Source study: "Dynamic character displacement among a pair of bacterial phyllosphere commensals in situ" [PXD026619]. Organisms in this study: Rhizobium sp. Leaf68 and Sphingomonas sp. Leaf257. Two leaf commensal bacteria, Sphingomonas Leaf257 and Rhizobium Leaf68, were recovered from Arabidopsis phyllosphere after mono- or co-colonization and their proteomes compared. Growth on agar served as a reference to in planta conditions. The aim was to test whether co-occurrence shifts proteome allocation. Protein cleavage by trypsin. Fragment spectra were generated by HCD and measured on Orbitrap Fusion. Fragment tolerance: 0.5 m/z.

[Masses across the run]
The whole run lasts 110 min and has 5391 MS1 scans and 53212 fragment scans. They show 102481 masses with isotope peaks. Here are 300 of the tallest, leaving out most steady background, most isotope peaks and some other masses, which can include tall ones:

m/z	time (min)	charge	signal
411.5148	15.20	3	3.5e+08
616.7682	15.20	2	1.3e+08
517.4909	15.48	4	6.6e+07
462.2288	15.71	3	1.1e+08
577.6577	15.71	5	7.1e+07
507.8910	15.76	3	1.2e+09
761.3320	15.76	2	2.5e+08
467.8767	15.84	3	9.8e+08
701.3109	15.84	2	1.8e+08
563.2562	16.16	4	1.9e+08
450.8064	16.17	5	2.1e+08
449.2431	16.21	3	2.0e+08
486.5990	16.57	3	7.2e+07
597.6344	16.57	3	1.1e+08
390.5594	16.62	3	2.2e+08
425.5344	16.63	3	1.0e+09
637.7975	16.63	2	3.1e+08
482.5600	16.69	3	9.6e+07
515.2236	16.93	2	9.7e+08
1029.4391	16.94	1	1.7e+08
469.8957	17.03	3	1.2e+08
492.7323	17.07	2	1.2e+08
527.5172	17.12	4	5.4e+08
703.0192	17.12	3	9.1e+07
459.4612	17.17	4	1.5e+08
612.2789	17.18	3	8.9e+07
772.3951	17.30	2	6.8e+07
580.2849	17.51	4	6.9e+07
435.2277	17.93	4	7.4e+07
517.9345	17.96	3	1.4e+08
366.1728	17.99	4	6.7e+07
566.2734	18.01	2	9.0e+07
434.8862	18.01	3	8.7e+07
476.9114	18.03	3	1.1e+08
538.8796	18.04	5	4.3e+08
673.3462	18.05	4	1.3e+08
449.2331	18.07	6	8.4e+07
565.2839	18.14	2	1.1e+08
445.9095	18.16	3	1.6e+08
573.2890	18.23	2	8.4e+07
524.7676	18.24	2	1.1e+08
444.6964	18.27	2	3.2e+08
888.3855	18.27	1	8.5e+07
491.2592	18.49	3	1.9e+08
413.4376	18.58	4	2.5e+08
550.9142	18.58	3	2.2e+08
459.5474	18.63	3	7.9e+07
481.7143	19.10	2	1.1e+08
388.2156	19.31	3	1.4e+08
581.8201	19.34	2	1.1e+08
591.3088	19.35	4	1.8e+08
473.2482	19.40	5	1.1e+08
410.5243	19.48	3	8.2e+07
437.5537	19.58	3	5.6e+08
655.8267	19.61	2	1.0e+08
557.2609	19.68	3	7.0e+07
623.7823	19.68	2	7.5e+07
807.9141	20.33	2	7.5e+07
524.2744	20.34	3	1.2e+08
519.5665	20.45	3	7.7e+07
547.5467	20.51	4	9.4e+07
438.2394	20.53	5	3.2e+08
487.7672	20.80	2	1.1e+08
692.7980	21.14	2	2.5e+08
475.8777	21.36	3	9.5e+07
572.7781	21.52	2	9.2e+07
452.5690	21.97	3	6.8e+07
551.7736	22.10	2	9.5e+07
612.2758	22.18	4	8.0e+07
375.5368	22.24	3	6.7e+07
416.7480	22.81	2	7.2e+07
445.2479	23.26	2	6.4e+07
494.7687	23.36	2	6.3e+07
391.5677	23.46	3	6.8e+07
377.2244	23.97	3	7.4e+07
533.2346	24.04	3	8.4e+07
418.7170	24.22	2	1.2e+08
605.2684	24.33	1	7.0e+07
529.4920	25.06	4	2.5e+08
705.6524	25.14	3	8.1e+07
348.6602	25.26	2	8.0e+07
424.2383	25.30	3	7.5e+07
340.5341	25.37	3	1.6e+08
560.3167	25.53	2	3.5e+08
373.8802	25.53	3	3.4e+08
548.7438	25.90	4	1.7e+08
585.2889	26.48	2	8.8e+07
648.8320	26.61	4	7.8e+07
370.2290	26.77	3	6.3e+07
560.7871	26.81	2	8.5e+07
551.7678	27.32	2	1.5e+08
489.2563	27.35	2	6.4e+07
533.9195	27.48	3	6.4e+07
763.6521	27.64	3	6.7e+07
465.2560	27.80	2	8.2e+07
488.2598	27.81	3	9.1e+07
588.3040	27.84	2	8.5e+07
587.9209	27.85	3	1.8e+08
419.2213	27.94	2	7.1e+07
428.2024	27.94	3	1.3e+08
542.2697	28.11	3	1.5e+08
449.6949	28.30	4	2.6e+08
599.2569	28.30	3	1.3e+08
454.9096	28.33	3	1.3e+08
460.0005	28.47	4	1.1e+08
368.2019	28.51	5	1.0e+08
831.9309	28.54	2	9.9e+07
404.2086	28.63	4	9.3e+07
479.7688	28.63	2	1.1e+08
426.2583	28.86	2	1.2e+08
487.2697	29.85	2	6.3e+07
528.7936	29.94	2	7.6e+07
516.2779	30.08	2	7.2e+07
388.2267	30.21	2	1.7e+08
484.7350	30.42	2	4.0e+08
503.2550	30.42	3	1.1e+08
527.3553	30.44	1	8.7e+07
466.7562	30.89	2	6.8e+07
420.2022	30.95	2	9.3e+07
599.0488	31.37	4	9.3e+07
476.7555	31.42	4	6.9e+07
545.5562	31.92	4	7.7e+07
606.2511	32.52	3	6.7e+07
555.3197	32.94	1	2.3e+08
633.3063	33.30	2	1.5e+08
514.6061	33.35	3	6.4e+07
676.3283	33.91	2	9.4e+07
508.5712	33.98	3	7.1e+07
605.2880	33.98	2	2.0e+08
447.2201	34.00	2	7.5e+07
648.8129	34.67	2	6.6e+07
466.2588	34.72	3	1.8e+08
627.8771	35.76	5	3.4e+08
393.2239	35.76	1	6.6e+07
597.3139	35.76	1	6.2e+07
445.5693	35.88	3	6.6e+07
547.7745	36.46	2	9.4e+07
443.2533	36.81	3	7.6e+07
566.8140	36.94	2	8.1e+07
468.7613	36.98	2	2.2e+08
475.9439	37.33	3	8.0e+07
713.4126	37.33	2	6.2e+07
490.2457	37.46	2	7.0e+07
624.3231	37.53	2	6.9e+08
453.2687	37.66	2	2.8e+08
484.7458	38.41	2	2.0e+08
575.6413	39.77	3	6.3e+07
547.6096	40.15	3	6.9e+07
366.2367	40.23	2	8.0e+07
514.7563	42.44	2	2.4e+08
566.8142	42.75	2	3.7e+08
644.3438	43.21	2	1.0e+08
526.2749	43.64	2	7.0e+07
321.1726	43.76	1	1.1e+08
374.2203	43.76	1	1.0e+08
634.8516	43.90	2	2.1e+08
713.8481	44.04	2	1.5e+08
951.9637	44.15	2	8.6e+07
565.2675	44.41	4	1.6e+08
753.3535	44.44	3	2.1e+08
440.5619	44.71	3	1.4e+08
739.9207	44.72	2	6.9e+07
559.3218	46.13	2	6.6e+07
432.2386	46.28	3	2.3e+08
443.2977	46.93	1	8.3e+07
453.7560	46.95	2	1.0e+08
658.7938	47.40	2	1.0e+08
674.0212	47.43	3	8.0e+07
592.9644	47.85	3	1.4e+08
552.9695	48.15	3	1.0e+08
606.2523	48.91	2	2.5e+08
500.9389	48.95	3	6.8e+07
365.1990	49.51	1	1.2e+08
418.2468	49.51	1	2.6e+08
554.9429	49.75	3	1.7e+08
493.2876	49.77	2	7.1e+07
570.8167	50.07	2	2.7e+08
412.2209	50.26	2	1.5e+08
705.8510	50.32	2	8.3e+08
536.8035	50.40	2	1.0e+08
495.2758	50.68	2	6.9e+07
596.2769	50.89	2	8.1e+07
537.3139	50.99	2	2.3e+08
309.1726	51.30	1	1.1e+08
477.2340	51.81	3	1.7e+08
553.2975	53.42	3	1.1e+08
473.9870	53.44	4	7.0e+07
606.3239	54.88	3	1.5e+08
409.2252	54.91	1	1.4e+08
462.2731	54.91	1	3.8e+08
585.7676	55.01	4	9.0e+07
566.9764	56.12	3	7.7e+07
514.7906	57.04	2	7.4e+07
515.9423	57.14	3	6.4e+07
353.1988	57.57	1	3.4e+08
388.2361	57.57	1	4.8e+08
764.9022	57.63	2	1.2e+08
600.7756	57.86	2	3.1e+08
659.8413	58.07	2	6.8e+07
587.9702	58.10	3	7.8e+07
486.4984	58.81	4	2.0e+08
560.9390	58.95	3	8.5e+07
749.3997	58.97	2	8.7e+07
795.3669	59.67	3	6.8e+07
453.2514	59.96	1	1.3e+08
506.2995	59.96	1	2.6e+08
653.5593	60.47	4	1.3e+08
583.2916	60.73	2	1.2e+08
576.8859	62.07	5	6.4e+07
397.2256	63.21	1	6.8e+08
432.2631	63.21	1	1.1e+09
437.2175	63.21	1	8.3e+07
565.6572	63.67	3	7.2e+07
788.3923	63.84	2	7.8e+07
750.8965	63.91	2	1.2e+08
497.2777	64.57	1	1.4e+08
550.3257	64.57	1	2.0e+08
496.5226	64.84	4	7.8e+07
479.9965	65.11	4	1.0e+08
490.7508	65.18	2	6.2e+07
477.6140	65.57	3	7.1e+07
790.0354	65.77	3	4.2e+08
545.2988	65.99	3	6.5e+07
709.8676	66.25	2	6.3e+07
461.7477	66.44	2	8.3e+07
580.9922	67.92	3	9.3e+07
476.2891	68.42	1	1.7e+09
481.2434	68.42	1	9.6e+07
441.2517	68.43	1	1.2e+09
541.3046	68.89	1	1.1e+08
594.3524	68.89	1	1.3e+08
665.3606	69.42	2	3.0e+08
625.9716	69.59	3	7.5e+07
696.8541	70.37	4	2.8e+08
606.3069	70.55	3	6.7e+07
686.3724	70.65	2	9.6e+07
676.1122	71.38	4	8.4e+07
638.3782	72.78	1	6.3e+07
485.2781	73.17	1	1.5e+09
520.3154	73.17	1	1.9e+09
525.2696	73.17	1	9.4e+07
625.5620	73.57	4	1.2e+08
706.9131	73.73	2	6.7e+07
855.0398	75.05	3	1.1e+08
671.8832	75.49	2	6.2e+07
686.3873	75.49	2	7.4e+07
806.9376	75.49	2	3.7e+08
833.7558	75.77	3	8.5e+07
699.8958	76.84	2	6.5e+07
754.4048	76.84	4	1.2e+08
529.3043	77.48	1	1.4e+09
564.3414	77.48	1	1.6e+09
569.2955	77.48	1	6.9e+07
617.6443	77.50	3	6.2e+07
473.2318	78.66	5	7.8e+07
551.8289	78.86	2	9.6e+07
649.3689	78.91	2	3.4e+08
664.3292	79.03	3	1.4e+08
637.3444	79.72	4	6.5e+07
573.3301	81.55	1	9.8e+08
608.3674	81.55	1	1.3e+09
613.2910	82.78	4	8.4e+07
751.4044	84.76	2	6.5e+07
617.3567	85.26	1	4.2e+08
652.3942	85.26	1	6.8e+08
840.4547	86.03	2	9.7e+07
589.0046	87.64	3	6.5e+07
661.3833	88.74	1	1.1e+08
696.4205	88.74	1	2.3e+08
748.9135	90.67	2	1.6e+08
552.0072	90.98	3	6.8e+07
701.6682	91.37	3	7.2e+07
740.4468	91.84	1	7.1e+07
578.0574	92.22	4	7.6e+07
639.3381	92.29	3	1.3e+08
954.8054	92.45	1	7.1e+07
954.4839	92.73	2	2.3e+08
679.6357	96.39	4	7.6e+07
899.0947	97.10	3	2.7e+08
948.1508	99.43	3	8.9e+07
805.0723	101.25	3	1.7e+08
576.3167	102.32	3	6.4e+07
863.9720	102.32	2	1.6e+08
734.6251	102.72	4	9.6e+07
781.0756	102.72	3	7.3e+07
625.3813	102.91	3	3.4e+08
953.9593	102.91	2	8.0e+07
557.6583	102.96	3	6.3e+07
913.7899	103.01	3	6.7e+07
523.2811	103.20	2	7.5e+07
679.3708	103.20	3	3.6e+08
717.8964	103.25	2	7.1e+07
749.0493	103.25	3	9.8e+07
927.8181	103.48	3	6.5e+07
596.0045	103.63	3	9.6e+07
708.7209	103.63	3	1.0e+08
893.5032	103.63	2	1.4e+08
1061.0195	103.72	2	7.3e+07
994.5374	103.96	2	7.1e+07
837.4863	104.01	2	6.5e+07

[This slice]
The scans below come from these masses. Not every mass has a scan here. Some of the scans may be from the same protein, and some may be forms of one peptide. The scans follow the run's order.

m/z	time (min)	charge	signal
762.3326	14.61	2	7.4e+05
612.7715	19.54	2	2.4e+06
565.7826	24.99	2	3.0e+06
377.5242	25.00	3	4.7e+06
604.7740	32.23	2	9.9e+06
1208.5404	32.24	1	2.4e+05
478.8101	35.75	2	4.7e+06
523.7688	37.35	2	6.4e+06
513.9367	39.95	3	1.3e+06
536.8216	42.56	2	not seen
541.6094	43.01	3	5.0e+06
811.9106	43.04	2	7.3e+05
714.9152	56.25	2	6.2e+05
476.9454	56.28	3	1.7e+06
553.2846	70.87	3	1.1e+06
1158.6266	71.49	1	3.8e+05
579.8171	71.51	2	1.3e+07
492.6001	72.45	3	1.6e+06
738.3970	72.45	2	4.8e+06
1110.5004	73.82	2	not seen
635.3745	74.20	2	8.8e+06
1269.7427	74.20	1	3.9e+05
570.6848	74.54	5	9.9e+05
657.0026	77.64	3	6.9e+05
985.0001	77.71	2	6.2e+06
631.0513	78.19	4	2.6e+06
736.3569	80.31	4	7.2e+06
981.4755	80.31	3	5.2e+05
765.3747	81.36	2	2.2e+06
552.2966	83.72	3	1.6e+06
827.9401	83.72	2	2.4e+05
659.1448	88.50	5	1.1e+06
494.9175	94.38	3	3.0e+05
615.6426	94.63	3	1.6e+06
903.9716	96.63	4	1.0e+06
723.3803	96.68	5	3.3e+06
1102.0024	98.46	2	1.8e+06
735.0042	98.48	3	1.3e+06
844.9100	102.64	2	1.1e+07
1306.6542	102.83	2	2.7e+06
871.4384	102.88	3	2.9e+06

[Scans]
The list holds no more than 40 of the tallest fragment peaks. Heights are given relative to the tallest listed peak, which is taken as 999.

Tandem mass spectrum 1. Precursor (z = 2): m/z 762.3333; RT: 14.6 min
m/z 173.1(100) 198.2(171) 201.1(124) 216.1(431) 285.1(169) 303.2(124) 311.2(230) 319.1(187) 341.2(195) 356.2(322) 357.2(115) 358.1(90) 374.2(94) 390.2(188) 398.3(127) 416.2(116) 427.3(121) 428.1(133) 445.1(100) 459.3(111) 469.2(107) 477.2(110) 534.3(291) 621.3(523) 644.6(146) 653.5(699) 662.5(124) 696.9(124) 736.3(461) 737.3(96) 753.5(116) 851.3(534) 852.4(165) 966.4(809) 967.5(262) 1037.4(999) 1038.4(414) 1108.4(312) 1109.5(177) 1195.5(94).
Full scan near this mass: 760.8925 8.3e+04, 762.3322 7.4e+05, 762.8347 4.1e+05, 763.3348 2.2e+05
Interpreted peaks:
319.1,y(3)
390.2,y(4)
477.2,y(5)
534.3,y(6)
621.3,y(7)
736.3,y(8)
851.3,y(9)
966.4,y(10)
1037.4,y(11)
1108.4,y(12)
1195.5,y(13)
662.5,y(14)^2
201.1,b(2)
416.2,b(4)
653.5,y(14)-18^2
696.9,y(15)-18^2
311.2,b(3)-18
398.3,b(4)-18
469.2,b(5)-18
173.1,a(2)
459.3,a(5)
753.5,parent-18^2
737.3,y(8) isotope
852.4,y(9) isotope
967.5,y(10) isotope
1038.4,y(11) isotope
1109.5,y(12) isotope
Match: ISQSAADDDSGSAGSR [very high]

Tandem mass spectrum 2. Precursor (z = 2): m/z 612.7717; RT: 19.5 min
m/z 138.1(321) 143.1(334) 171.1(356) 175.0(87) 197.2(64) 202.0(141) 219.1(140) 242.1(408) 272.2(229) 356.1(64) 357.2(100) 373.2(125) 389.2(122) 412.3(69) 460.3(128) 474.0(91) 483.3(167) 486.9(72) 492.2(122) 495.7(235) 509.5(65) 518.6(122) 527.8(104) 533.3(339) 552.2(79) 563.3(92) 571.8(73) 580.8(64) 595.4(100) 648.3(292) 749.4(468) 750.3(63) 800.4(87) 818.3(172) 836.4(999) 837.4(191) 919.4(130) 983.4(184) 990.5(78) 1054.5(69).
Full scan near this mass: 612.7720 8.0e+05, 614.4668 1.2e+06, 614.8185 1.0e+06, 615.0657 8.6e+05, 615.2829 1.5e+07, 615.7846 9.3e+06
Interpreted peaks:
175.0,y(1)
272.2,y(2)
373.2,y(3)
533.3,y(4)
648.3,y(5)
749.4,y(6)
836.4,y(7)
983.4,y(8)
492.2,y(8)^2
1054.5,y(9)
527.8,y(9)^2
171.1,b(2)
242.1,b(3)
389.2,b(4)
356.1,y(3)-17
818.3,y(7)-18
483.3,y(8)-18^2
143.1,a(2)
750.3,y(6) isotope
837.4,y(7) isotope
Match: GLAM(ox)STDC(cam)TPR [very high]

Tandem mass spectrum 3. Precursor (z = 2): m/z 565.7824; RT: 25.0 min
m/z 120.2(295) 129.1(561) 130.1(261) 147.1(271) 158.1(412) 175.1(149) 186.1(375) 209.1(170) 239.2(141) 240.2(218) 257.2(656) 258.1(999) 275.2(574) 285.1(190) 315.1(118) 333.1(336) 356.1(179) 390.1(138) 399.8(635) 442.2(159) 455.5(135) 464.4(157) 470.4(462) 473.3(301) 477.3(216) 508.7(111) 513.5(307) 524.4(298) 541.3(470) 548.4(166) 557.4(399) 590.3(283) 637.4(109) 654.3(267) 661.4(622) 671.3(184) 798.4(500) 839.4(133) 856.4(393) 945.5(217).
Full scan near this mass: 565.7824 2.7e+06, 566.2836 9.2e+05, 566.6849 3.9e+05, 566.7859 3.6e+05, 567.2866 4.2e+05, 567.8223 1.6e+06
Interpreted peaks:
147.1,y(1)
275.2,y(2)
390.1,y(3)
477.3,y(4)
590.3,y(5)
661.4,y(6)
798.4,y(7)
399.8,y(7)^2
945.5,y(8)
473.3,y(8)^2
508.7,y(9)^2
186.1,b(2)
333.1,b(3)
470.4,b(4)
541.3,b(5)
654.3,b(6)
856.4,b(8)
129.1,y(1)-18
257.2,y(2)-18
258.1,y(2)-17
464.4,y(8)-18^2
315.1,b(3)-18
637.4,b(6)-17
839.4,b(8)-17
158.1,a(2)
442.2,a(4)
120.2,imm F
Match: NAFHALSDQK [very high]

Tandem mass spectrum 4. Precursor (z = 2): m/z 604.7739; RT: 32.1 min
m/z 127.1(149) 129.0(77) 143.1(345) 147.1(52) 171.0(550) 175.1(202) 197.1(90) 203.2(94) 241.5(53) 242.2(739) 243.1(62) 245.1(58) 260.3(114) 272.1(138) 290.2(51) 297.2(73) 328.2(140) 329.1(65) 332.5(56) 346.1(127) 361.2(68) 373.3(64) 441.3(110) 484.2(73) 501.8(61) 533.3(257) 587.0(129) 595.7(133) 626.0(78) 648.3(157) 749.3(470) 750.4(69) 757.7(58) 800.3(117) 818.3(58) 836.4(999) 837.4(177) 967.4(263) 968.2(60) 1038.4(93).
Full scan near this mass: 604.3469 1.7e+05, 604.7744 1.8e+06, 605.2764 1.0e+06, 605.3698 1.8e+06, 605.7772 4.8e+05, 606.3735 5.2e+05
Compared with scan 2, this peptide measures about 16.00 Da lighter. Shared peaks include scan 2's b(2), b(3), y(1), y(2), y(4), y(5), y(6) and y(7). Moved by the same mass, divided by the ion's charge: scan 2's y(8) to 967.4, y(8)^2 to 484.2, y(9) to 1038.4.
Interpreted peaks:
175.1,y(1)
272.1,y(2)
533.3,y(4)
648.3,y(5)
749.3,y(6)
836.4,y(7)
967.4,y(8)
484.2,y(8)^2
1038.4,y(9)
171.0,b(2)
242.2,b(3)
143.1,a(2)
595.7,parent-18^2
750.4,y(6) isotope
837.4,y(7) isotope
968.2,y(8) isotope
Match: GLAMSTDC(cam)TPR [very high]

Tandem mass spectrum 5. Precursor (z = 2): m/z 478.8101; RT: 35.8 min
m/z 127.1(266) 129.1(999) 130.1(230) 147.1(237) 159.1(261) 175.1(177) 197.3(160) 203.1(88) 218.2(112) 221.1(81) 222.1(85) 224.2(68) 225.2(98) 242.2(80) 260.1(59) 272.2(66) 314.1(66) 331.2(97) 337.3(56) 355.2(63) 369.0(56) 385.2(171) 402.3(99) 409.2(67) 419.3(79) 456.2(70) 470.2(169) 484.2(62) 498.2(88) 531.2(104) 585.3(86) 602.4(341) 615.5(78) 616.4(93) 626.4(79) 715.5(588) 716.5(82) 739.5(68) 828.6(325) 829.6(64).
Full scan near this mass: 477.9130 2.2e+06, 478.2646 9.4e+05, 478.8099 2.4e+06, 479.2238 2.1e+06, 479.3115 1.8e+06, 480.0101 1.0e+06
Interpreted peaks:
147.1,y(1)
218.2,y(2)
331.2,y(3)
402.3,y(4)
531.2,y(5)
602.4,y(6)
715.5,y(7)
828.6,y(8)
242.2,b(2)
355.2,b(3)
626.4,b(6)
739.5,b(7)
129.1,y(1)-18
385.2,y(4)-17
585.3,y(6)-17
224.2,b(2)-18
225.2,b(2)-17
337.3,b(3)-18
409.2,b(4)-17
716.5,y(7) isotope
829.6,y(8) isotope
Match: KLIAEALAK [very high]

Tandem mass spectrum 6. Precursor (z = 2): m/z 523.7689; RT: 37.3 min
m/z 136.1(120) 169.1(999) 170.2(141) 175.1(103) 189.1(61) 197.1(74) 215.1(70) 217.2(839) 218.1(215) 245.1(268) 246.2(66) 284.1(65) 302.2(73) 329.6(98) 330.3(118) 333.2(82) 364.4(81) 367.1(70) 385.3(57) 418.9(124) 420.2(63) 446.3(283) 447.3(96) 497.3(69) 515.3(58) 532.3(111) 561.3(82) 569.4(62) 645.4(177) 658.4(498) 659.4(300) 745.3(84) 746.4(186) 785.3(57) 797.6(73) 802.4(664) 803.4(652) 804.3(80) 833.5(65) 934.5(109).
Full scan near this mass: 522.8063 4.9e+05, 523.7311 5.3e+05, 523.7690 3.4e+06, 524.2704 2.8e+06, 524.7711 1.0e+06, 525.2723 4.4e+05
Interpreted peaks:
175.1,y(1)
333.2,y(3)
446.3,y(4)
561.3,y(5)
658.4,y(6)
329.6,y(6)^2
745.3,y(7)
802.4,y(8)
245.1,b(2)
302.2,b(3)
364.4,y(7)-18^2
284.1,b(3)-18
217.2,a(2)
447.3,y(4) isotope
Match: LMGSPDIASR [very high]

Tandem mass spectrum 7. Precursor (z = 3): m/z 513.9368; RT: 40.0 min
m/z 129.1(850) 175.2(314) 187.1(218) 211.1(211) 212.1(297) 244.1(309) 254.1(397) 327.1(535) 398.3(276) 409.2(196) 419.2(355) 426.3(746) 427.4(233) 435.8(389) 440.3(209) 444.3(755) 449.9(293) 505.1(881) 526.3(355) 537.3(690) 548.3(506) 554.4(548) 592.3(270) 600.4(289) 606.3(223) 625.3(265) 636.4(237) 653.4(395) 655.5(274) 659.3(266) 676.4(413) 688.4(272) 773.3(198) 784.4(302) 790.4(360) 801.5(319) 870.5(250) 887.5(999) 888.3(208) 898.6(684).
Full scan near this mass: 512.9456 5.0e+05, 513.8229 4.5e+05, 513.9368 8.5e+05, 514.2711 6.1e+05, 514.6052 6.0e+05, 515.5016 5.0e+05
Interpreted peaks:
175.2,y(1)
419.2,y(3)
548.3,y(4)
676.4,y(5)
790.4,y(6)
887.5,y(7)
444.3,y(7)^2
440.3,b(4)
554.4,b(5)
653.4,b(6)
327.1,b(6)^2
659.3,y(5)-17
773.3,y(6)-17
870.5,y(7)-17
211.1,b(2)-17
537.3,b(5)-17
636.4,b(6)-17
888.3,y(7) isotope
Match: KVPDNVPNQEMLR [very high]

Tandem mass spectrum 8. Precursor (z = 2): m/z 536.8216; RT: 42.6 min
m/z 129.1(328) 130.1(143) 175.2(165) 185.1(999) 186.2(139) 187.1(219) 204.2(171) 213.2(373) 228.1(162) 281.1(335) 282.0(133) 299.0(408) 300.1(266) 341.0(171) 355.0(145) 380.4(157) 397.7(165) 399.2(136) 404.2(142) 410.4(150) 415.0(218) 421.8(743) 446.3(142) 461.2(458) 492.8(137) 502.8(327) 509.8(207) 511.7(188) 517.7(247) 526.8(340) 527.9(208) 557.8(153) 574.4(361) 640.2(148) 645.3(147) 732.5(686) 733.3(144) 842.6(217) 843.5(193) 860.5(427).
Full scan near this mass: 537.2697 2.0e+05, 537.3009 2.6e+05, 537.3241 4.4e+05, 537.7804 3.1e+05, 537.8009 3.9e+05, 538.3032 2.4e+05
Interpreted peaks:
404.2,y(4)
461.2,y(5)
574.4,y(6)
732.5,y(8)
860.5,y(9)
213.2,b(2)
129.1,y(1)-18
185.1,a(2)
Match: IVQSALGGLSK [very high]

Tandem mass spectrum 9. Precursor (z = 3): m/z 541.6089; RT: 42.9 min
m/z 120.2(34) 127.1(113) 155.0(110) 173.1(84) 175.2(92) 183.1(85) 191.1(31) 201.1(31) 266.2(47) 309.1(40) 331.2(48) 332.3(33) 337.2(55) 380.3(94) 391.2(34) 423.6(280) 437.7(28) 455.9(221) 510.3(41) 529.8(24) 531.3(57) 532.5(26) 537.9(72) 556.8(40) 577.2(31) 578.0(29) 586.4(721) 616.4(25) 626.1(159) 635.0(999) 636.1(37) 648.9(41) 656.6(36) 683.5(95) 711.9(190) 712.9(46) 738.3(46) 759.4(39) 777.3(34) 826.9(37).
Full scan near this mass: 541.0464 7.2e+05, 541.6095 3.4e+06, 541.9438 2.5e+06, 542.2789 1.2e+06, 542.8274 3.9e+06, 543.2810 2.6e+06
Interpreted peaks:
175.2,y(1)
331.2,y(2)
759.4,y(6)
380.3,y(6)^2
437.7,y(7)^2
586.4,y(10)^2
635.0,y(11)^2
683.5,y(12)^2
455.9,y(12)^3
711.9,y(13)^2
201.1,b(2)
626.1,y(11)-18^2
183.1,b(2)-18
337.2,b(4)-18
173.1,a(2)
423.6,y(11)^3 or b(9)-18^2
Match: EAGPPPSIDLDAERR [very high]

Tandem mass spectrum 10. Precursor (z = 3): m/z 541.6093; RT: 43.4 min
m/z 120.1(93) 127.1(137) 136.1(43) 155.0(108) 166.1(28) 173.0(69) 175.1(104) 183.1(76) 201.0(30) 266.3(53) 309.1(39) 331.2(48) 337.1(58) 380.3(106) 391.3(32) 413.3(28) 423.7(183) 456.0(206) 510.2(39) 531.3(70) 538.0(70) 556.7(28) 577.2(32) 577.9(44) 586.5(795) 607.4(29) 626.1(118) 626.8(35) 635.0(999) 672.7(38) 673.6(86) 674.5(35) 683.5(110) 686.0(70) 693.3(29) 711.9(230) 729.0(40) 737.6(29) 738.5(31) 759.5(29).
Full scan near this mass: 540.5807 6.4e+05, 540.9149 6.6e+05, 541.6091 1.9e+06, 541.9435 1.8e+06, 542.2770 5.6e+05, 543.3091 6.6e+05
Same precursor as scan 9 and at about the same time. Recurring here: scan 9's y(2), y(6), y(6)^2, y(10)^2, y(11)^2, y(12)^2, y(12)^3 and y(13)^2.
Interpreted peaks:
175.1,y(1)
331.2,y(2)
759.5,y(6)
380.3,y(6)^2
586.5,y(10)^2
635.0,y(11)^2
683.5,y(12)^2
456.0,y(12)^3
711.9,y(13)^2
201.0,b(2)
626.1,y(11)-18^2
183.1,b(2)-18
337.1,b(4)-18
173.0,a(2)
423.7,y(11)^3 or b(9)-18^2
Match: EAGPPPSIDLDAERR [very high]

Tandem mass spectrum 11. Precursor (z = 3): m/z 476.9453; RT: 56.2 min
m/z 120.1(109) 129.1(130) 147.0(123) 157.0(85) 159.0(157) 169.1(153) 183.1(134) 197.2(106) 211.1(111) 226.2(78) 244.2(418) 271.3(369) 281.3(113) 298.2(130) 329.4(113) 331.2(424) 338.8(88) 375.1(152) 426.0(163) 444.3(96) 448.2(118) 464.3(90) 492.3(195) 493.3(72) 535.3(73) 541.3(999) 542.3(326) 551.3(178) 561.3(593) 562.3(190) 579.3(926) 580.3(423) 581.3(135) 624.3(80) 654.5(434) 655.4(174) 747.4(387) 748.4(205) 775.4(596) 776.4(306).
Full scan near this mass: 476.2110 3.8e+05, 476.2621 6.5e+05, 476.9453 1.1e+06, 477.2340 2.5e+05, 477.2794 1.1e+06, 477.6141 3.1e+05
Interpreted peaks:
147.0,y(1)
244.2,y(2)
331.2,y(3)
444.3,y(4)
541.3,y(5)
271.3,y(5)^2
654.5,y(6)
426.0,y(8)^2
492.3,b(4)
579.3,b(5)
338.8,b(6)^2
775.4,b(7)
226.2,y(2)-18
211.1,b(2)-17
561.3,b(5)-18
464.3,a(4)
129.1,a(1) or y(1)-18
542.3,y(5) isotope
580.3,b(5) isotope
655.4,y(6) isotope
776.4,b(7) isotope
Match: RATYSPVLPISPK [very high]

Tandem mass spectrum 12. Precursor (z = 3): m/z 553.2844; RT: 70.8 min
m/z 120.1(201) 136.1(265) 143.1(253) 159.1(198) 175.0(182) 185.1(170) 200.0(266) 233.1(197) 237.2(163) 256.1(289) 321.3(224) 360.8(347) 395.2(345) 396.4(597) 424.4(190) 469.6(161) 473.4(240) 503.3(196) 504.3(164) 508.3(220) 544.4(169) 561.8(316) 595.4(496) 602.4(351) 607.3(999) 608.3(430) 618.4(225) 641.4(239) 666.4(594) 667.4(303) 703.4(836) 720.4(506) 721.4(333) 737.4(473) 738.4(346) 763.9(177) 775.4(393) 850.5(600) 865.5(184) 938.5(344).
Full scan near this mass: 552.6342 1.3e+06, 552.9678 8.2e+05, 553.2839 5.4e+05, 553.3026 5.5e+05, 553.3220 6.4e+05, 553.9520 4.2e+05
Interpreted peaks:
775.4,y(7)
938.5,y(8)
469.6,y(8)^2
561.8,y(10)^2
618.4,y(11)^2
763.9,y(14)^2
607.3,b(6)
720.4,b(7)
360.8,b(7)^2
865.5,b(8)-18
508.3,a(5)
120.1,imm F
136.1,imm Y
608.3,b(6) isotope
Match: MGSFIALYGVDNSRK [very high]

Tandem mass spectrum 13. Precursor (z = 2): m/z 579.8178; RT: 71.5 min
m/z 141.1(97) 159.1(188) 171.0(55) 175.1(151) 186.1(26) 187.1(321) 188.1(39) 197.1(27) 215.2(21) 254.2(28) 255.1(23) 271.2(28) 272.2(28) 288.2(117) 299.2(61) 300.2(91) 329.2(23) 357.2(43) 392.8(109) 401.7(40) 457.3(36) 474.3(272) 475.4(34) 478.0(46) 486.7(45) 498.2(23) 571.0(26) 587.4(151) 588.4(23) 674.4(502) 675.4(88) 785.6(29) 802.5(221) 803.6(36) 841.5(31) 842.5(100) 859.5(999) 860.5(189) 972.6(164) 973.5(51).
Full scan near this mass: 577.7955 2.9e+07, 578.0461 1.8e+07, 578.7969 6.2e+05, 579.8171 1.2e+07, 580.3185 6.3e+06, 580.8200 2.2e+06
Interpreted peaks:
175.1,y(1)
288.2,y(2)
474.3,y(3)
587.4,y(4)
674.4,y(5)
802.5,y(6)
401.7,y(6)^2
859.5,y(7)
972.6,y(8)
486.7,y(8)^2
187.1,b(2)
300.2,b(3)
357.2,b(4)
271.2,y(2)-17
392.8,y(6)-18^2
841.5,y(7)-18
842.5,y(7)-17
272.2,a(3)
329.2,a(4)
571.0,parent-18^2
475.4,y(3) isotope
588.4,y(4) isotope
675.4,y(5) isotope
803.6,y(6) isotope
860.5,y(7) isotope
973.5,y(8) isotope
Match: GEIGQSLWLR [very high]

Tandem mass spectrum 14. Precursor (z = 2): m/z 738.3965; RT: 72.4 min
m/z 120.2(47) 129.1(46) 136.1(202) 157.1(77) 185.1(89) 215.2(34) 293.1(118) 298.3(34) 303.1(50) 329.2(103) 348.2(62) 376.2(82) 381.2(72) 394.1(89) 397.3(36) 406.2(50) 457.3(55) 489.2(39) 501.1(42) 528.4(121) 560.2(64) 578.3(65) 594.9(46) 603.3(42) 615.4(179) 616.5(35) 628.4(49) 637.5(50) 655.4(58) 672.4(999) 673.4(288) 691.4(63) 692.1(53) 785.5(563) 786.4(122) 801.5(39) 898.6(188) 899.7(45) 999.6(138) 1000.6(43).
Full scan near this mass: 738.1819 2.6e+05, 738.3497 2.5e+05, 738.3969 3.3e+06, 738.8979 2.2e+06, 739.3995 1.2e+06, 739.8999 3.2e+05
Interpreted peaks:
329.2,y(3)
457.3,y(4)
528.4,y(5)
615.4,y(6)
672.4,y(7)
785.5,y(8)
898.6,y(9)
999.6,y(10)
185.1,b(2)
348.2,b(3)
578.3,b(5)
691.4,b(6)
655.4,y(7)-17
560.2,b(5)-18
136.1,imm Y
616.5,y(6) isotope
899.7,y(9) isotope
1000.6,y(10) isotope
Match: ALYETLLGSAQGPR [very high]

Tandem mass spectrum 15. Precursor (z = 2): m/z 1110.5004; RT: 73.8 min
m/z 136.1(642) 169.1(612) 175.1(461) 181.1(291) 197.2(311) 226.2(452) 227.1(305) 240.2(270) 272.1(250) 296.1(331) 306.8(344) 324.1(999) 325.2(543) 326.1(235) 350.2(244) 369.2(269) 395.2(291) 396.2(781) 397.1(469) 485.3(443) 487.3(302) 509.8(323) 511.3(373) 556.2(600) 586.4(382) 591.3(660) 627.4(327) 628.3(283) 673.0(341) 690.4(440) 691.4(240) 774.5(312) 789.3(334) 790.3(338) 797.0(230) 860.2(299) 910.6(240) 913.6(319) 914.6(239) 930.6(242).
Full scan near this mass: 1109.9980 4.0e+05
Interpreted peaks:
175.1,y(1)
591.3,y(4)
690.4,y(5)
789.3,y(6)
860.2,y(7)
324.1,b(2)
487.3,b(3)
673.0,b(5)
296.1,a(2)
691.4,y(5) isotope
Match: YC(cam)YADPVTGGM(ox)QAVVETWR as its M+1 isotope [high]

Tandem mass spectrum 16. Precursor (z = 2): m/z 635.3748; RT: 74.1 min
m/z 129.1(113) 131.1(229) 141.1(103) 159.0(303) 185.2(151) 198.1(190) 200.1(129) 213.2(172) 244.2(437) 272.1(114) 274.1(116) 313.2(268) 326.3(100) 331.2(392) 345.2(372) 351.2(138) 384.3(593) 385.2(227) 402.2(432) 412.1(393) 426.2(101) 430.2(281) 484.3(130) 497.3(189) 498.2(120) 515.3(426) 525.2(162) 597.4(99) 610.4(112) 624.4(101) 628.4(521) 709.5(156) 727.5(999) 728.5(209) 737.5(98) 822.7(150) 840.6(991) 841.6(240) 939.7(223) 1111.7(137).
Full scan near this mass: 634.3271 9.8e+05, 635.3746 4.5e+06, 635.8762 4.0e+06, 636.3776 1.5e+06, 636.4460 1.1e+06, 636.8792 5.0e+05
Interpreted peaks:
244.2,y(2)
345.2,y(3)
402.2,y(4)
515.3,y(5)
628.4,y(6)
727.5,y(7)
840.6,y(8)
939.7,y(9)
1111.7,y(11)
159.0,b(2)
331.2,b(4)
430.2,b(5)
129.1,y(1)-18
384.3,y(4)-18
497.3,y(5)-18
610.4,y(6)-18
709.5,y(7)-18
822.7,y(8)-18
141.1,b(2)-18
198.1,b(3)-18
313.2,b(4)-18
412.1,b(5)-18
525.2,b(6)-18
624.4,b(7)-18
737.5,b(8)-18
131.1,a(2)
728.5,y(7) isotope
841.6,y(8) isotope
Match: GTGDVIVLIGTPK [very high]

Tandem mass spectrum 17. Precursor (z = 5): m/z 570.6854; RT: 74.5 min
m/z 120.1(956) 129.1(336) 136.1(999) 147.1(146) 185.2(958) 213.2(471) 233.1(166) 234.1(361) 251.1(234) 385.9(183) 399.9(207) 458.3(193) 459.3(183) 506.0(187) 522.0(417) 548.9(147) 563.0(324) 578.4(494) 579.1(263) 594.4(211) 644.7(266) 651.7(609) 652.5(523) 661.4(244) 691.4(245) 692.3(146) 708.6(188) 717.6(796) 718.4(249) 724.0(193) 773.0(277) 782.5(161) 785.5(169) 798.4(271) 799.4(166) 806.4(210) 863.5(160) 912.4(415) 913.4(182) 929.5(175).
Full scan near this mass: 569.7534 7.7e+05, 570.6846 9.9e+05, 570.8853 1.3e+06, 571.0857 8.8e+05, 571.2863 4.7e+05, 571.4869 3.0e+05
Interpreted peaks:
147.1,y(1)
234.1,y(2)
661.4,y(6)
798.4,y(7)
399.9,y(7)^2
578.4,y(10)^2
717.6,y(12)^2
213.2,b(2)
806.4,b(8)
863.5,b(9)
506.0,b(10)^2
563.0,b(11)^2
644.7,b(12)^2
129.1,y(1)-18
458.3,y(4)-17
773.0,y(13)-18^2
185.2,a(2)
522.0,y(9)^2 or y(13)^3
120.1,imm F
136.1,imm Y
799.4,y(7) isotope
Match: VLGGRPPEGFNYEMFLDEHGEKISK [very high]

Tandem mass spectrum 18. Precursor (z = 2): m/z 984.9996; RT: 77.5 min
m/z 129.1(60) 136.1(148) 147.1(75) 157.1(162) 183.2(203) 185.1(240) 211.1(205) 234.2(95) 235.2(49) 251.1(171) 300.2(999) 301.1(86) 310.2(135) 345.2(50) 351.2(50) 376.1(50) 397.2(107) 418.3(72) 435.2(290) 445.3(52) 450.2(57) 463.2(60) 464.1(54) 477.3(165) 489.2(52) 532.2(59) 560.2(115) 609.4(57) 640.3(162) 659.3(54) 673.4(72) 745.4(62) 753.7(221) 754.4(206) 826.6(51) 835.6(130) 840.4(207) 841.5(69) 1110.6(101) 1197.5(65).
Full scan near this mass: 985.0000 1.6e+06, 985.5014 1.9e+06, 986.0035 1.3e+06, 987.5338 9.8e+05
Interpreted peaks:
147.1,y(1)
234.2,y(2)
477.3,y(4)
640.3,y(5)
840.4,y(7)
1110.6,y(10)
1197.5,y(11)
835.6,y(15)^2
185.1,b(2)
300.2,b(3)
463.2,b(4)
560.2,b(5)
673.4,b(6)
129.1,y(1)-18
345.2,y(3)-18
826.6,y(15)-18^2
445.3,b(4)-18
754.4,b(7)-18
157.1,a(2)
435.2,a(4)
532.2,a(5)
136.1,imm Y
Match: ALDYPIVSGNVSLYNESK [very high]

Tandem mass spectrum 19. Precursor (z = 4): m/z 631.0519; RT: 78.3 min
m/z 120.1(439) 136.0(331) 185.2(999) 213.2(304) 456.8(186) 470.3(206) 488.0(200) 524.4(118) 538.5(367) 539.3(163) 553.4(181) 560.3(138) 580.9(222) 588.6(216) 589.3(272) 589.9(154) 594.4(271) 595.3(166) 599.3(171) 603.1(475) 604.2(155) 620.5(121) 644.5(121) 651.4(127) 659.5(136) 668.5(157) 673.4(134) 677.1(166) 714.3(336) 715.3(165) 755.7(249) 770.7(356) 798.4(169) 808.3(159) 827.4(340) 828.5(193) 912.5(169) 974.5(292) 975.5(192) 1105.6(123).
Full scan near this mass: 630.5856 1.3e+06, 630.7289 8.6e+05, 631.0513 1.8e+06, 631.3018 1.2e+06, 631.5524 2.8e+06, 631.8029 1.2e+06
Relative to scan 17, the neutral mass is about 328.21 Da lighter. Shared peaks include that scan's b(2) and b(12)^2. Moved by the same mass, divided by the ion's charge: that scan's y(7) to 470.3 (y(4) here), y(12)^2 to 553.4 (y(9)^2 here).
Interpreted peaks:
470.3,y(4)
599.3,y(5)
714.3,y(6)
827.4,y(7)
974.5,y(8)
488.0,y(8)^2
1105.6,y(9)
553.4,y(9)^2
770.7,y(20)^3
808.3,y(21)^3
213.2,b(2)
644.5,b(12)^2
185.2,a(2)
120.1,imm F
136.0,imm Y
715.3,y(6) isotope
828.5,y(7) isotope
975.5,y(8) isotope
Match: VLGGRPPEGFNYEMFLDEHGEK [high]

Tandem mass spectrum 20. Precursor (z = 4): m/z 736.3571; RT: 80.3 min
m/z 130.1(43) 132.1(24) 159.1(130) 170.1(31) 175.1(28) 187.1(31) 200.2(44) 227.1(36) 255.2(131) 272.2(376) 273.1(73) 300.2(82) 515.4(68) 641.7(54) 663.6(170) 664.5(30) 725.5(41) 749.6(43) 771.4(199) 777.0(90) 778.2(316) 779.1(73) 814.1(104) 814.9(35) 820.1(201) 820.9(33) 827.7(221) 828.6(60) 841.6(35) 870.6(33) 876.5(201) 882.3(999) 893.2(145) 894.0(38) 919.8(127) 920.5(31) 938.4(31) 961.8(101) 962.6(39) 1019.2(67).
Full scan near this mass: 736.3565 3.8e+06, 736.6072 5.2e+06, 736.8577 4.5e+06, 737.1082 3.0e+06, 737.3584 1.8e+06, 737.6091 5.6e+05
Interpreted peaks:
175.1,y(1)
187.1,y(3)^2
515.4,y(5)
841.6,y(9)
663.6,y(13)^2
749.6,y(15)^2
778.2,y(16)^2
827.7,y(17)^2
893.2,y(18)^2
961.8,y(19)^2
1019.2,y(20)^2
777.0,y(22)^3
820.1,y(23)^3
919.8,y(25)^3
300.2,b(2)
272.2,a(2)
814.1,y(23)-18^3 or y(23)-17^3
159.1,imm W
Match: WIWEQYDHMVGGDTVQRPGGDAAVVR [very high]

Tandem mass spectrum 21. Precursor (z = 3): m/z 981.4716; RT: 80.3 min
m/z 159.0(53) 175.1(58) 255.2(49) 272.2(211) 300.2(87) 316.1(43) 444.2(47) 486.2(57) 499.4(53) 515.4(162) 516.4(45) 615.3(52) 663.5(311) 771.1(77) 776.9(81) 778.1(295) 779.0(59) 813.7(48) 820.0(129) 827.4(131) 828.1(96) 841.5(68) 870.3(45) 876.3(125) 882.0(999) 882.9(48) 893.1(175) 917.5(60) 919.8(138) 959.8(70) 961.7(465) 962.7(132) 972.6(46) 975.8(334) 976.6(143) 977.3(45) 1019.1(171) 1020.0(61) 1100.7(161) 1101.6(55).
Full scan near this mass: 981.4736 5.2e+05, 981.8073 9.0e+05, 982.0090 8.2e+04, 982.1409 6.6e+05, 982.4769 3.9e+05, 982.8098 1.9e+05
Same neutral mass as scan 20, in a different charge state and at about the same time. Recurring here: that scan's y(16)^2, y(17)^2, y(18)^2, y(19)^2, y(20)^2, y(22)^3, y(23)^3 and y(25)^3.
Interpreted peaks:
175.1,y(1)
444.2,y(4)
515.4,y(5)
841.5,y(9)
499.4,y(10)^2
663.5,y(13)^2
778.1,y(16)^2
827.4,y(17)^2
893.1,y(18)^2
961.7,y(19)^2
1019.1,y(20)^2
1100.7,y(21)^2
776.9,y(22)^3
820.0,y(23)^3
882.0,y(24)^3
919.8,y(25)^3
300.2,b(2)
486.2,b(3)
615.3,b(4)
272.2,a(2)
975.8,parent-18^3
516.4,y(5) isotope
Match: WIWEQYDHMVGGDTVQRPGGDAAVVR [very high]

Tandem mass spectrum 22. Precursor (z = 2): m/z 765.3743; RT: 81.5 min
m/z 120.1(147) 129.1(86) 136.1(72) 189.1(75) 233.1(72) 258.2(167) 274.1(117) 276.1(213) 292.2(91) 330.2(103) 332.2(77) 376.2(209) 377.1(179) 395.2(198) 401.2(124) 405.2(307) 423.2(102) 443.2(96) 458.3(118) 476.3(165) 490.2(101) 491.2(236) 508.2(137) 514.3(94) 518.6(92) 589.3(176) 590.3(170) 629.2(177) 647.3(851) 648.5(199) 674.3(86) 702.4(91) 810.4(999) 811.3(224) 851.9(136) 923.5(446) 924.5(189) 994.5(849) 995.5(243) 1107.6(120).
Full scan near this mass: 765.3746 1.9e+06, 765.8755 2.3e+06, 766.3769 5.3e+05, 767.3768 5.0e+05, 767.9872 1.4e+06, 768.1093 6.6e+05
Interpreted peaks:
376.2,y(3)
491.2,y(4)
647.3,y(6)
810.4,y(7)
923.5,y(8)
994.5,y(9)
1107.6,y(10)
189.1,b(2)
276.1,b(3)
423.2,b(4)
258.2,b(3)-18
405.2,b(4)-18
589.3,b(6)-18
702.4,b(7)-18
395.2,a(4)
508.2,a(5)
120.1,imm F
136.1,imm Y
648.5,y(6) isotope
811.3,y(7) isotope
924.5,y(8) isotope
995.5,y(9) isotope
Match: MGSFIALYGVDNSR [very high]

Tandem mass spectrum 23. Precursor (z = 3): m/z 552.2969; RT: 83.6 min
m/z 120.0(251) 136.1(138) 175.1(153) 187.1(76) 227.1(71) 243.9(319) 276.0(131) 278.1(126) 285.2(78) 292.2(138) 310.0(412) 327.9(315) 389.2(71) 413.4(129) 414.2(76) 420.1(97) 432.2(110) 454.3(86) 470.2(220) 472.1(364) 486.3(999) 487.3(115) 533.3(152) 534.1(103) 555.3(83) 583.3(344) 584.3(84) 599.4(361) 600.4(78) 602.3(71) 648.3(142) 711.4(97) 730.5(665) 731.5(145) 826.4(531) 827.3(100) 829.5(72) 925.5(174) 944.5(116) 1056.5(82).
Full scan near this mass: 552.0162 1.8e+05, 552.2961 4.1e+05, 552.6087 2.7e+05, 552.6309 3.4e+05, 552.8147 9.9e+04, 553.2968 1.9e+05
Interpreted peaks:
175.1,y(1)
389.2,y(3)
486.3,y(4)
243.9,y(4)^2
599.4,y(5)
730.5,y(6)
829.5,y(7)
944.5,y(8)
285.2,b(2)
470.2,b(4)
583.3,b(5)
292.2,b(5)^2
711.4,b(6)
826.4,b(7)
925.5,b(8)
1056.5,b(9)
454.3,b(8)-18^2
555.3,a(5)
120.0,imm F
487.3,y(4) isotope
584.3,b(5) isotope
600.4,y(5) isotope
731.5,y(6) isotope
827.3,b(7) isotope
Match: HFQGIQDVMLPTLR [very high]

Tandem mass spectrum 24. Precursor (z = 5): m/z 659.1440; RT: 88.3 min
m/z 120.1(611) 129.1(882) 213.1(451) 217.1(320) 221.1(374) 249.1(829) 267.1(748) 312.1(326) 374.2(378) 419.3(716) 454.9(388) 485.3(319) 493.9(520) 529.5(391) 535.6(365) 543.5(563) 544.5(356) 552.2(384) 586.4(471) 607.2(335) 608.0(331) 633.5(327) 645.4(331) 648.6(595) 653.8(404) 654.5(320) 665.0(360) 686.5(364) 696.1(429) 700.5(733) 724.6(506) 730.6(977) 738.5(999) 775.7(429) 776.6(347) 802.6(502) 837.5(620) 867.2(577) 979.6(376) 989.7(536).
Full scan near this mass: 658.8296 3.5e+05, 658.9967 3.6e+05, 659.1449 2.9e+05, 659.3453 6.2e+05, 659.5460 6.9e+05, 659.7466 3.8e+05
Interpreted peaks:
586.4,y(5)
700.5,y(6)
837.5,y(7)
979.6,y(9)
665.0,y(12)^2
802.6,y(14)^2
535.6,y(14)^3
867.2,y(15)^2
730.6,y(19)^3
267.1,b(2)
249.1,b(2)-18
120.1,imm F
Match: EHLGKPLTQVPDPFEKFDSFAAHNNALLR [very high]

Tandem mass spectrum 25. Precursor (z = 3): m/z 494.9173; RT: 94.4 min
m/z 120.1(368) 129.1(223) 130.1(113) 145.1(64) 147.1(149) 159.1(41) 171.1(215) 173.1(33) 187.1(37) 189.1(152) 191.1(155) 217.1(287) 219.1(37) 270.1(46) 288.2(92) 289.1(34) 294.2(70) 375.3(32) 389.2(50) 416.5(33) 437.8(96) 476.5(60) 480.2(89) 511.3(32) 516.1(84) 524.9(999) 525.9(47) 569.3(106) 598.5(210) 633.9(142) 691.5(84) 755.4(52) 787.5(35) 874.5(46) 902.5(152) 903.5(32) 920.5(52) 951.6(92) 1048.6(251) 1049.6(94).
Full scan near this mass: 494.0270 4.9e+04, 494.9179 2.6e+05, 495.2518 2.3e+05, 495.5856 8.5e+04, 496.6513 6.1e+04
Interpreted peaks:
147.1,y(1)
294.2,y(2)
480.2,y(3)
951.6,y(7)
476.5,y(7)^2
1048.6,y(8)
524.9,y(8)^2
598.5,y(9)^2
633.9,y(10)^2
691.5,y(11)^2
217.1,b(2)
288.2,b(3)
129.1,y(1)-18
270.1,b(3)-18
189.1,a(2)
120.1,imm F
159.1,imm W
1049.6,y(8) isotope
Match: TDAFPSLRDWFK [very high]

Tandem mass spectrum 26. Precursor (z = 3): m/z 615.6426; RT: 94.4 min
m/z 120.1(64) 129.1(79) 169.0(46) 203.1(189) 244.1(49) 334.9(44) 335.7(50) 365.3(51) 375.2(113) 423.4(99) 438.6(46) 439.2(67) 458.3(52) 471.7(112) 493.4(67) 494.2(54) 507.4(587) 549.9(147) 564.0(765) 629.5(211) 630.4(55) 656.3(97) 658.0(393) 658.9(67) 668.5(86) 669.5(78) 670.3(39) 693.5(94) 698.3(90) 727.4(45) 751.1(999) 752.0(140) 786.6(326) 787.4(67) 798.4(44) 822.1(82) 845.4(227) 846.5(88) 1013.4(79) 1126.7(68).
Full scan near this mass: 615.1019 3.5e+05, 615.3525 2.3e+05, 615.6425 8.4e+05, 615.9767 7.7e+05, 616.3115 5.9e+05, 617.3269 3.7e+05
Interpreted peaks:
203.1,y(2)
365.3,b(3)
494.2,b(4)
698.3,b(6)
845.4,b(7)
423.4,b(7)^2
471.7,b(8)^2
1013.4,b(9)
507.4,b(9)^2
1126.7,b(10)
564.0,b(10)^2
629.5,b(11)^2
658.0,b(12)^2
693.5,b(13)^2
751.1,b(14)^2
786.6,b(15)^2
822.1,b(16)^2
129.1,a(1)
120.1,imm F
846.5,b(7) isotope
Match: RAHEGFFPALMGADAALA [very high]

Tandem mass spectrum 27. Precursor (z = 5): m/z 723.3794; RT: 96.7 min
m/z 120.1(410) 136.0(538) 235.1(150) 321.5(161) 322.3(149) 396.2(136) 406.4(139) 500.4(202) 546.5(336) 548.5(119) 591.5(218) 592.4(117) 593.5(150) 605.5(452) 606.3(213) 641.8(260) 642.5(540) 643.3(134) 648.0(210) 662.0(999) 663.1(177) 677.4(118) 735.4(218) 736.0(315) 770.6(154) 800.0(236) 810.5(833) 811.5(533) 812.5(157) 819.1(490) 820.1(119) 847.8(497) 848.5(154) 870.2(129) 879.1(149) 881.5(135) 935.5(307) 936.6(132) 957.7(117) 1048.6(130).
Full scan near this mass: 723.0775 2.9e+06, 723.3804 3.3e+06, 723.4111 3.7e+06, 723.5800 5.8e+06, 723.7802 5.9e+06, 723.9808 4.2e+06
Interpreted peaks:
935.5,y(8)
1048.6,y(9)
593.5,y(10)^2
641.8,y(11)^2
770.6,y(14)^2
819.1,y(15)^2
847.8,y(16)^2
957.7,y(18)^2
500.4,b(10)^2
605.5,b(12)^2
662.0,b(13)^2
735.4,b(14)^2
800.0,b(15)^2
879.1,b(17)^2
810.5,b(24)^3
870.2,b(17)-18^2
120.1,imm F
136.0,imm Y
936.6,y(8) isotope
Match: RYPDGKPGGAPILFETGYGPSGLPHIGTFNEVLR [high]

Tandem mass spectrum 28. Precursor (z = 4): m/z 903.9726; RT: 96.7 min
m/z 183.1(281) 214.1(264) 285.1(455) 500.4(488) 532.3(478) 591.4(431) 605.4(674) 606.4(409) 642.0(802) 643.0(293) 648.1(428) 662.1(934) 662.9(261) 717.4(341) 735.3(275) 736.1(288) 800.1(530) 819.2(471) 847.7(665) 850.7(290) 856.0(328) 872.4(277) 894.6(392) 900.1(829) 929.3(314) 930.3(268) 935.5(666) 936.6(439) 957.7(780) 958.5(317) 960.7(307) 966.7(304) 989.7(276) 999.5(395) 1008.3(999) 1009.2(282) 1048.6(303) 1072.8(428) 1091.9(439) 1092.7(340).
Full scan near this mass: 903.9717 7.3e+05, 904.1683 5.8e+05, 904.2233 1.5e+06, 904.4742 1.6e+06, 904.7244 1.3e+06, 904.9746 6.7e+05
The same neutral mass as scan 27, at another charge and at about the same time. Recurring here: that scan's b(14)^2, b(15)^2, y(8), y(9), y(11)^2, y(15)^2, y(16)^2 and y(18)^2.
Interpreted peaks:
935.5,y(8)
1048.6,y(9)
642.0,y(11)^2
819.2,y(15)^2
847.7,y(16)^2
929.3,y(17)^2
957.7,y(18)^2
1008.3,y(19)^2
1072.8,y(20)^2
872.4,y(24)^3
532.3,b(4)
717.4,b(6)
999.5,b(10)
500.4,b(10)^2
605.4,b(12)^2
662.1,b(13)^2
735.3,b(14)^2
800.1,b(15)^2
850.7,b(16)^2
960.7,b(18)^2
856.0,b(25)^3
936.6,y(8) isotope
Match: RYPDGKPGGAPILFETGYGPSGLPHIGTFNEVLR [high]

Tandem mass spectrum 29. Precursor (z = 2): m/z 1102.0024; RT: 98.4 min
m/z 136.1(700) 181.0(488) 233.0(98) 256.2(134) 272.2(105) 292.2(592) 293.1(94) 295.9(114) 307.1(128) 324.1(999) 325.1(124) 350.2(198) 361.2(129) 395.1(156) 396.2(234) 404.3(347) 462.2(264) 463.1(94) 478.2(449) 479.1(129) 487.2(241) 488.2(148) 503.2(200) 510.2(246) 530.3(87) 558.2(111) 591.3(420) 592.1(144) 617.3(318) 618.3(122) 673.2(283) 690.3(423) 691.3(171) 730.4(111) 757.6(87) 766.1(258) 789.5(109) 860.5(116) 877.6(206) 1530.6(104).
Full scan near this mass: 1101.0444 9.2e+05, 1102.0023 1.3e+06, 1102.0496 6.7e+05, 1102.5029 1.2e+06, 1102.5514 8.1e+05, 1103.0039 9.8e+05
Interpreted peaks:
361.2,y(2)
462.2,y(3)
591.3,y(4)
690.3,y(5)
789.5,y(6)
860.5,y(7)
617.3,y(11)^2
766.1,y(14)^2
324.1,b(2)
487.2,b(3)
558.2,b(4)
673.2,b(5)
307.1,b(2)-17
530.3,a(4)
463.1,y(3) isotope
592.1,y(4) isotope
691.3,y(5) isotope
Match: YC(cam)YADPVTGGMQAVVETWR [very high]

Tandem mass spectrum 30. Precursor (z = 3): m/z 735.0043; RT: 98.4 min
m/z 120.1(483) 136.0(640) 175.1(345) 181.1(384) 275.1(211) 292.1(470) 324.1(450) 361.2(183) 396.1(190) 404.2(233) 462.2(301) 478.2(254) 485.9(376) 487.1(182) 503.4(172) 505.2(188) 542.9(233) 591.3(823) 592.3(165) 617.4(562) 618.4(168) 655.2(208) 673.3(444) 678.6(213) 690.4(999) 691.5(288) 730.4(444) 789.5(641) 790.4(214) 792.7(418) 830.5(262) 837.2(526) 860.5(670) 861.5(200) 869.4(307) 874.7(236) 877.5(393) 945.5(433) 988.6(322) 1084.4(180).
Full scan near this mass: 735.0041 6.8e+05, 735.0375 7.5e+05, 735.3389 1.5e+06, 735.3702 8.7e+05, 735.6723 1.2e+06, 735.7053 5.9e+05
The same neutral mass as scan 29, at another charge and at about the same time. Recurring here: scan 29's b(5), y(2), y(3), y(4), y(5), y(6), y(7) and y(11)^2.
Interpreted peaks:
175.1,y(1)
361.2,y(2)
181.1,y(2)^2
462.2,y(3)
591.3,y(4)
690.4,y(5)
789.5,y(6)
860.5,y(7)
988.6,y(8)
617.4,y(11)^2
324.1,b(2)
673.3,b(5)
869.4,b(7)
1084.4,b(10)
542.9,b(10)^2
655.2,b(5)-18
505.2,b(9)-18^2
136.0,imm Y
592.3,y(4) isotope
691.5,y(5) isotope
790.4,y(6) isotope
861.5,y(7) isotope
Match: YC(cam)YADPVTGGMQAVVETWR [very high]

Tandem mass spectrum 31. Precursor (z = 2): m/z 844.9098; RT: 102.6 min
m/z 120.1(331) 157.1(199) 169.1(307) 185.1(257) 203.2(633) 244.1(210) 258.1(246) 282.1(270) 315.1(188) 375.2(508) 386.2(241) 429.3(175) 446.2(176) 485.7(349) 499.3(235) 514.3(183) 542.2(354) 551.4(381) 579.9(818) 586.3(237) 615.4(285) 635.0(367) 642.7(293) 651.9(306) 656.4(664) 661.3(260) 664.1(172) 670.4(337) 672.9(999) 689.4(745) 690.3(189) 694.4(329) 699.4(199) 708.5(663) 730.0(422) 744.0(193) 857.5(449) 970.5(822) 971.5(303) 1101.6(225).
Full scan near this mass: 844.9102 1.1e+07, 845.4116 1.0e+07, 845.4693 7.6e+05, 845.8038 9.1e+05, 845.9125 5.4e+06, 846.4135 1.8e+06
Compared with scan 26, this peptide measures about 156.10 Da lighter. Recurring here: that scan's y(2). Shifted by that mass, divided by the ion's charge: scan 26's b(6) to 542.2 (b(5) here), b(7) to 689.4 (b(6) here), b(9) to 857.5 (b(8) here), b(9)^2 to 429.3 (b(8)^2 here), b(10) to 970.5 (b(9) here).
Interpreted peaks:
203.2,y(2)
542.2,b(5)
689.4,b(6)
857.5,b(8)
429.3,b(8)^2
970.5,b(9)
1101.6,b(10)
551.4,b(10)^2
579.9,b(11)^2
615.4,b(12)^2
672.9,b(13)^2
708.5,b(14)^2
744.0,b(15)^2
185.1,y(2)-18
514.3,a(5)
661.3,a(6)
120.1,imm F
690.3,b(6) isotope
971.5,b(9) isotope
Match: AHEGFFPALMGADAALA [very high]

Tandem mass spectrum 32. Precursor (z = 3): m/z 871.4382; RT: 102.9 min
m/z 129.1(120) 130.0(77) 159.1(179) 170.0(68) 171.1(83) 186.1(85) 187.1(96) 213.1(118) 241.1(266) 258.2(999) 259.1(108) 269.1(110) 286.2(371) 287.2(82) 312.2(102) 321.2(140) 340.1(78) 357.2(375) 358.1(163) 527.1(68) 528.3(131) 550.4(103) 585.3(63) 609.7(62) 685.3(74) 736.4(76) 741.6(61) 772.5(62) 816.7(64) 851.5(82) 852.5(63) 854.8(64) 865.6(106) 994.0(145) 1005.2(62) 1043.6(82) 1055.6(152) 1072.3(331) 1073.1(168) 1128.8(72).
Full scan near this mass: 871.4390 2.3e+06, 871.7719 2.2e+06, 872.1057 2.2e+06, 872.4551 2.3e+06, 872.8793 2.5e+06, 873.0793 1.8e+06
Interpreted peaks:
321.2,y(3)
550.4,y(5)
736.4,y(7)
851.5,y(8)
854.8,y(16)^2
994.0,y(18)^2
1043.6,y(19)^2
1072.3,y(20)^2
1128.8,y(21)^2
286.2,b(2)
357.2,b(3)
129.1,y(1)-18
269.1,b(2)-17
258.2,a(2)
865.6,parent-18^3
159.1,imm W
Match: WVALGVDYEMAGKDLIDSVTQSSK [high]

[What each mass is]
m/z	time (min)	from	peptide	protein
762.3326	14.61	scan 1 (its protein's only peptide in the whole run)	ISQSAADDDSGSAGSR	DUF885 family protein (A0A147J364) (rests on one peptide)
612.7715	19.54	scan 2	GLAM(ox)STDC(cam)TPR	purL
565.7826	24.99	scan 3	NAFHALSDQK	lysS
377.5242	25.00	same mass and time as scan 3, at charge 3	NAFHALSDQK	lysS
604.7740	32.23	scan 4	GLAMSTDC(cam)TPR	purL
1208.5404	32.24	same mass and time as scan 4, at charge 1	GLAMSTDC(cam)TPR	purL
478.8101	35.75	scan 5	KLIAEALAK	lysS
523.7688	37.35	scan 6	LMGSPDIASR	purL
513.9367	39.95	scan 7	KVPDNVPNQEMLR	lysS
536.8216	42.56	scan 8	IVQSALGGLSK	lysS
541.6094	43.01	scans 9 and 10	EAGPPPSIDLDAERR	purL
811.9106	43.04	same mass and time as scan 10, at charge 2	EAGPPPSIDLDAERR	purL
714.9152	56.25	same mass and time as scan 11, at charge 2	RATYSPVLPISPK	lysS
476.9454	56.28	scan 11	RATYSPVLPISPK	lysS
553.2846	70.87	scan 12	MGSFIALYGVDNSRK	lysS
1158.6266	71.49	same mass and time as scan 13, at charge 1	GEIGQSLWLR	purL
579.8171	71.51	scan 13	GEIGQSLWLR	purL
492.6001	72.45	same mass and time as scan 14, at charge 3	ALYETLLGSAQGPR	lysS
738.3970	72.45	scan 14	ALYETLLGSAQGPR	lysS
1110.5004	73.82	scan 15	YC(cam)YADPVTGGM(ox)QAVVETWR as its M+1 isotope	purL
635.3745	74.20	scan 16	GTGDVIVLIGTPK	purL
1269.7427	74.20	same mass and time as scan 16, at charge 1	GTGDVIVLIGTPK	purL
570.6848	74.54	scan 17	VLGGRPPEGFNYEMFLDEHGEKISK	lysS
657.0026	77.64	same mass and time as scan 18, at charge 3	ALDYPIVSGNVSLYNESK	purL
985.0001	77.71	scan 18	ALDYPIVSGNVSLYNESK	purL
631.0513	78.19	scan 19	VLGGRPPEGFNYEMFLDEHGEK	lysS
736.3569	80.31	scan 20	WIWEQYDHMVGGDTVQRPGGDAAVVR	purL
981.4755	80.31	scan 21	WIWEQYDHMVGGDTVQRPGGDAAVVR	purL
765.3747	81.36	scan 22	MGSFIALYGVDNSR	lysS
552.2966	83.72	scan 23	HFQGIQDVMLPTLR	lysS
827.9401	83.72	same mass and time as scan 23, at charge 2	HFQGIQDVMLPTLR	lysS
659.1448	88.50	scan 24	EHLGKPLTQVPDPFEKFDSFAAHNNALLR	lysS
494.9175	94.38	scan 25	TDAFPSLRDWFK	lysS
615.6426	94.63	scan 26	RAHEGFFPALMGADAALA	purL
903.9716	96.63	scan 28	RYPDGKPGGAPILFETGYGPSGLPHIGTFNEVLR	a variant or close relative of lysS
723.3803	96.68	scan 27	RYPDGKPGGAPILFETGYGPSGLPHIGTFNEVLR	a variant or close relative of lysS
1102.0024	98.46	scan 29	YC(cam)YADPVTGGMQAVVETWR	purL
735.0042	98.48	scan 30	YC(cam)YADPVTGGMQAVVETWR	purL
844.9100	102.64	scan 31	AHEGFFPALMGADAALA	purL
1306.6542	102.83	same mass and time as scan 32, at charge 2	WVALGVDYEMAGKDLIDSVTQSSK	lysS
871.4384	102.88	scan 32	WVALGVDYEMAGKDLIDSVTQSSK	lysS

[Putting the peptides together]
- Scans 2, 4, 6, 9, 10, 13, 15, 16, 18, 20, 21, 26, 29, 30 and 31: 10 peptides of Phosphoribosylformylglycinamidine synthase subunit PurL (purL, A0A147IQ21, Sphingomonas sanguinis). These scans cover residues 400-409, 411-436, 443-472, 515-532, 565-587, 596-610 and 724-741 of its 741 residues.
- Scans 3, 5, 7, 8, 11, 12, 14, 17, 19, 22, 23, 24, 25, 27, 28 and 32: 15 peptides of Lysine--tRNA ligase (lysS, A0ABU5LRA8, Sphingomonas sanguinis) or of its close relatives.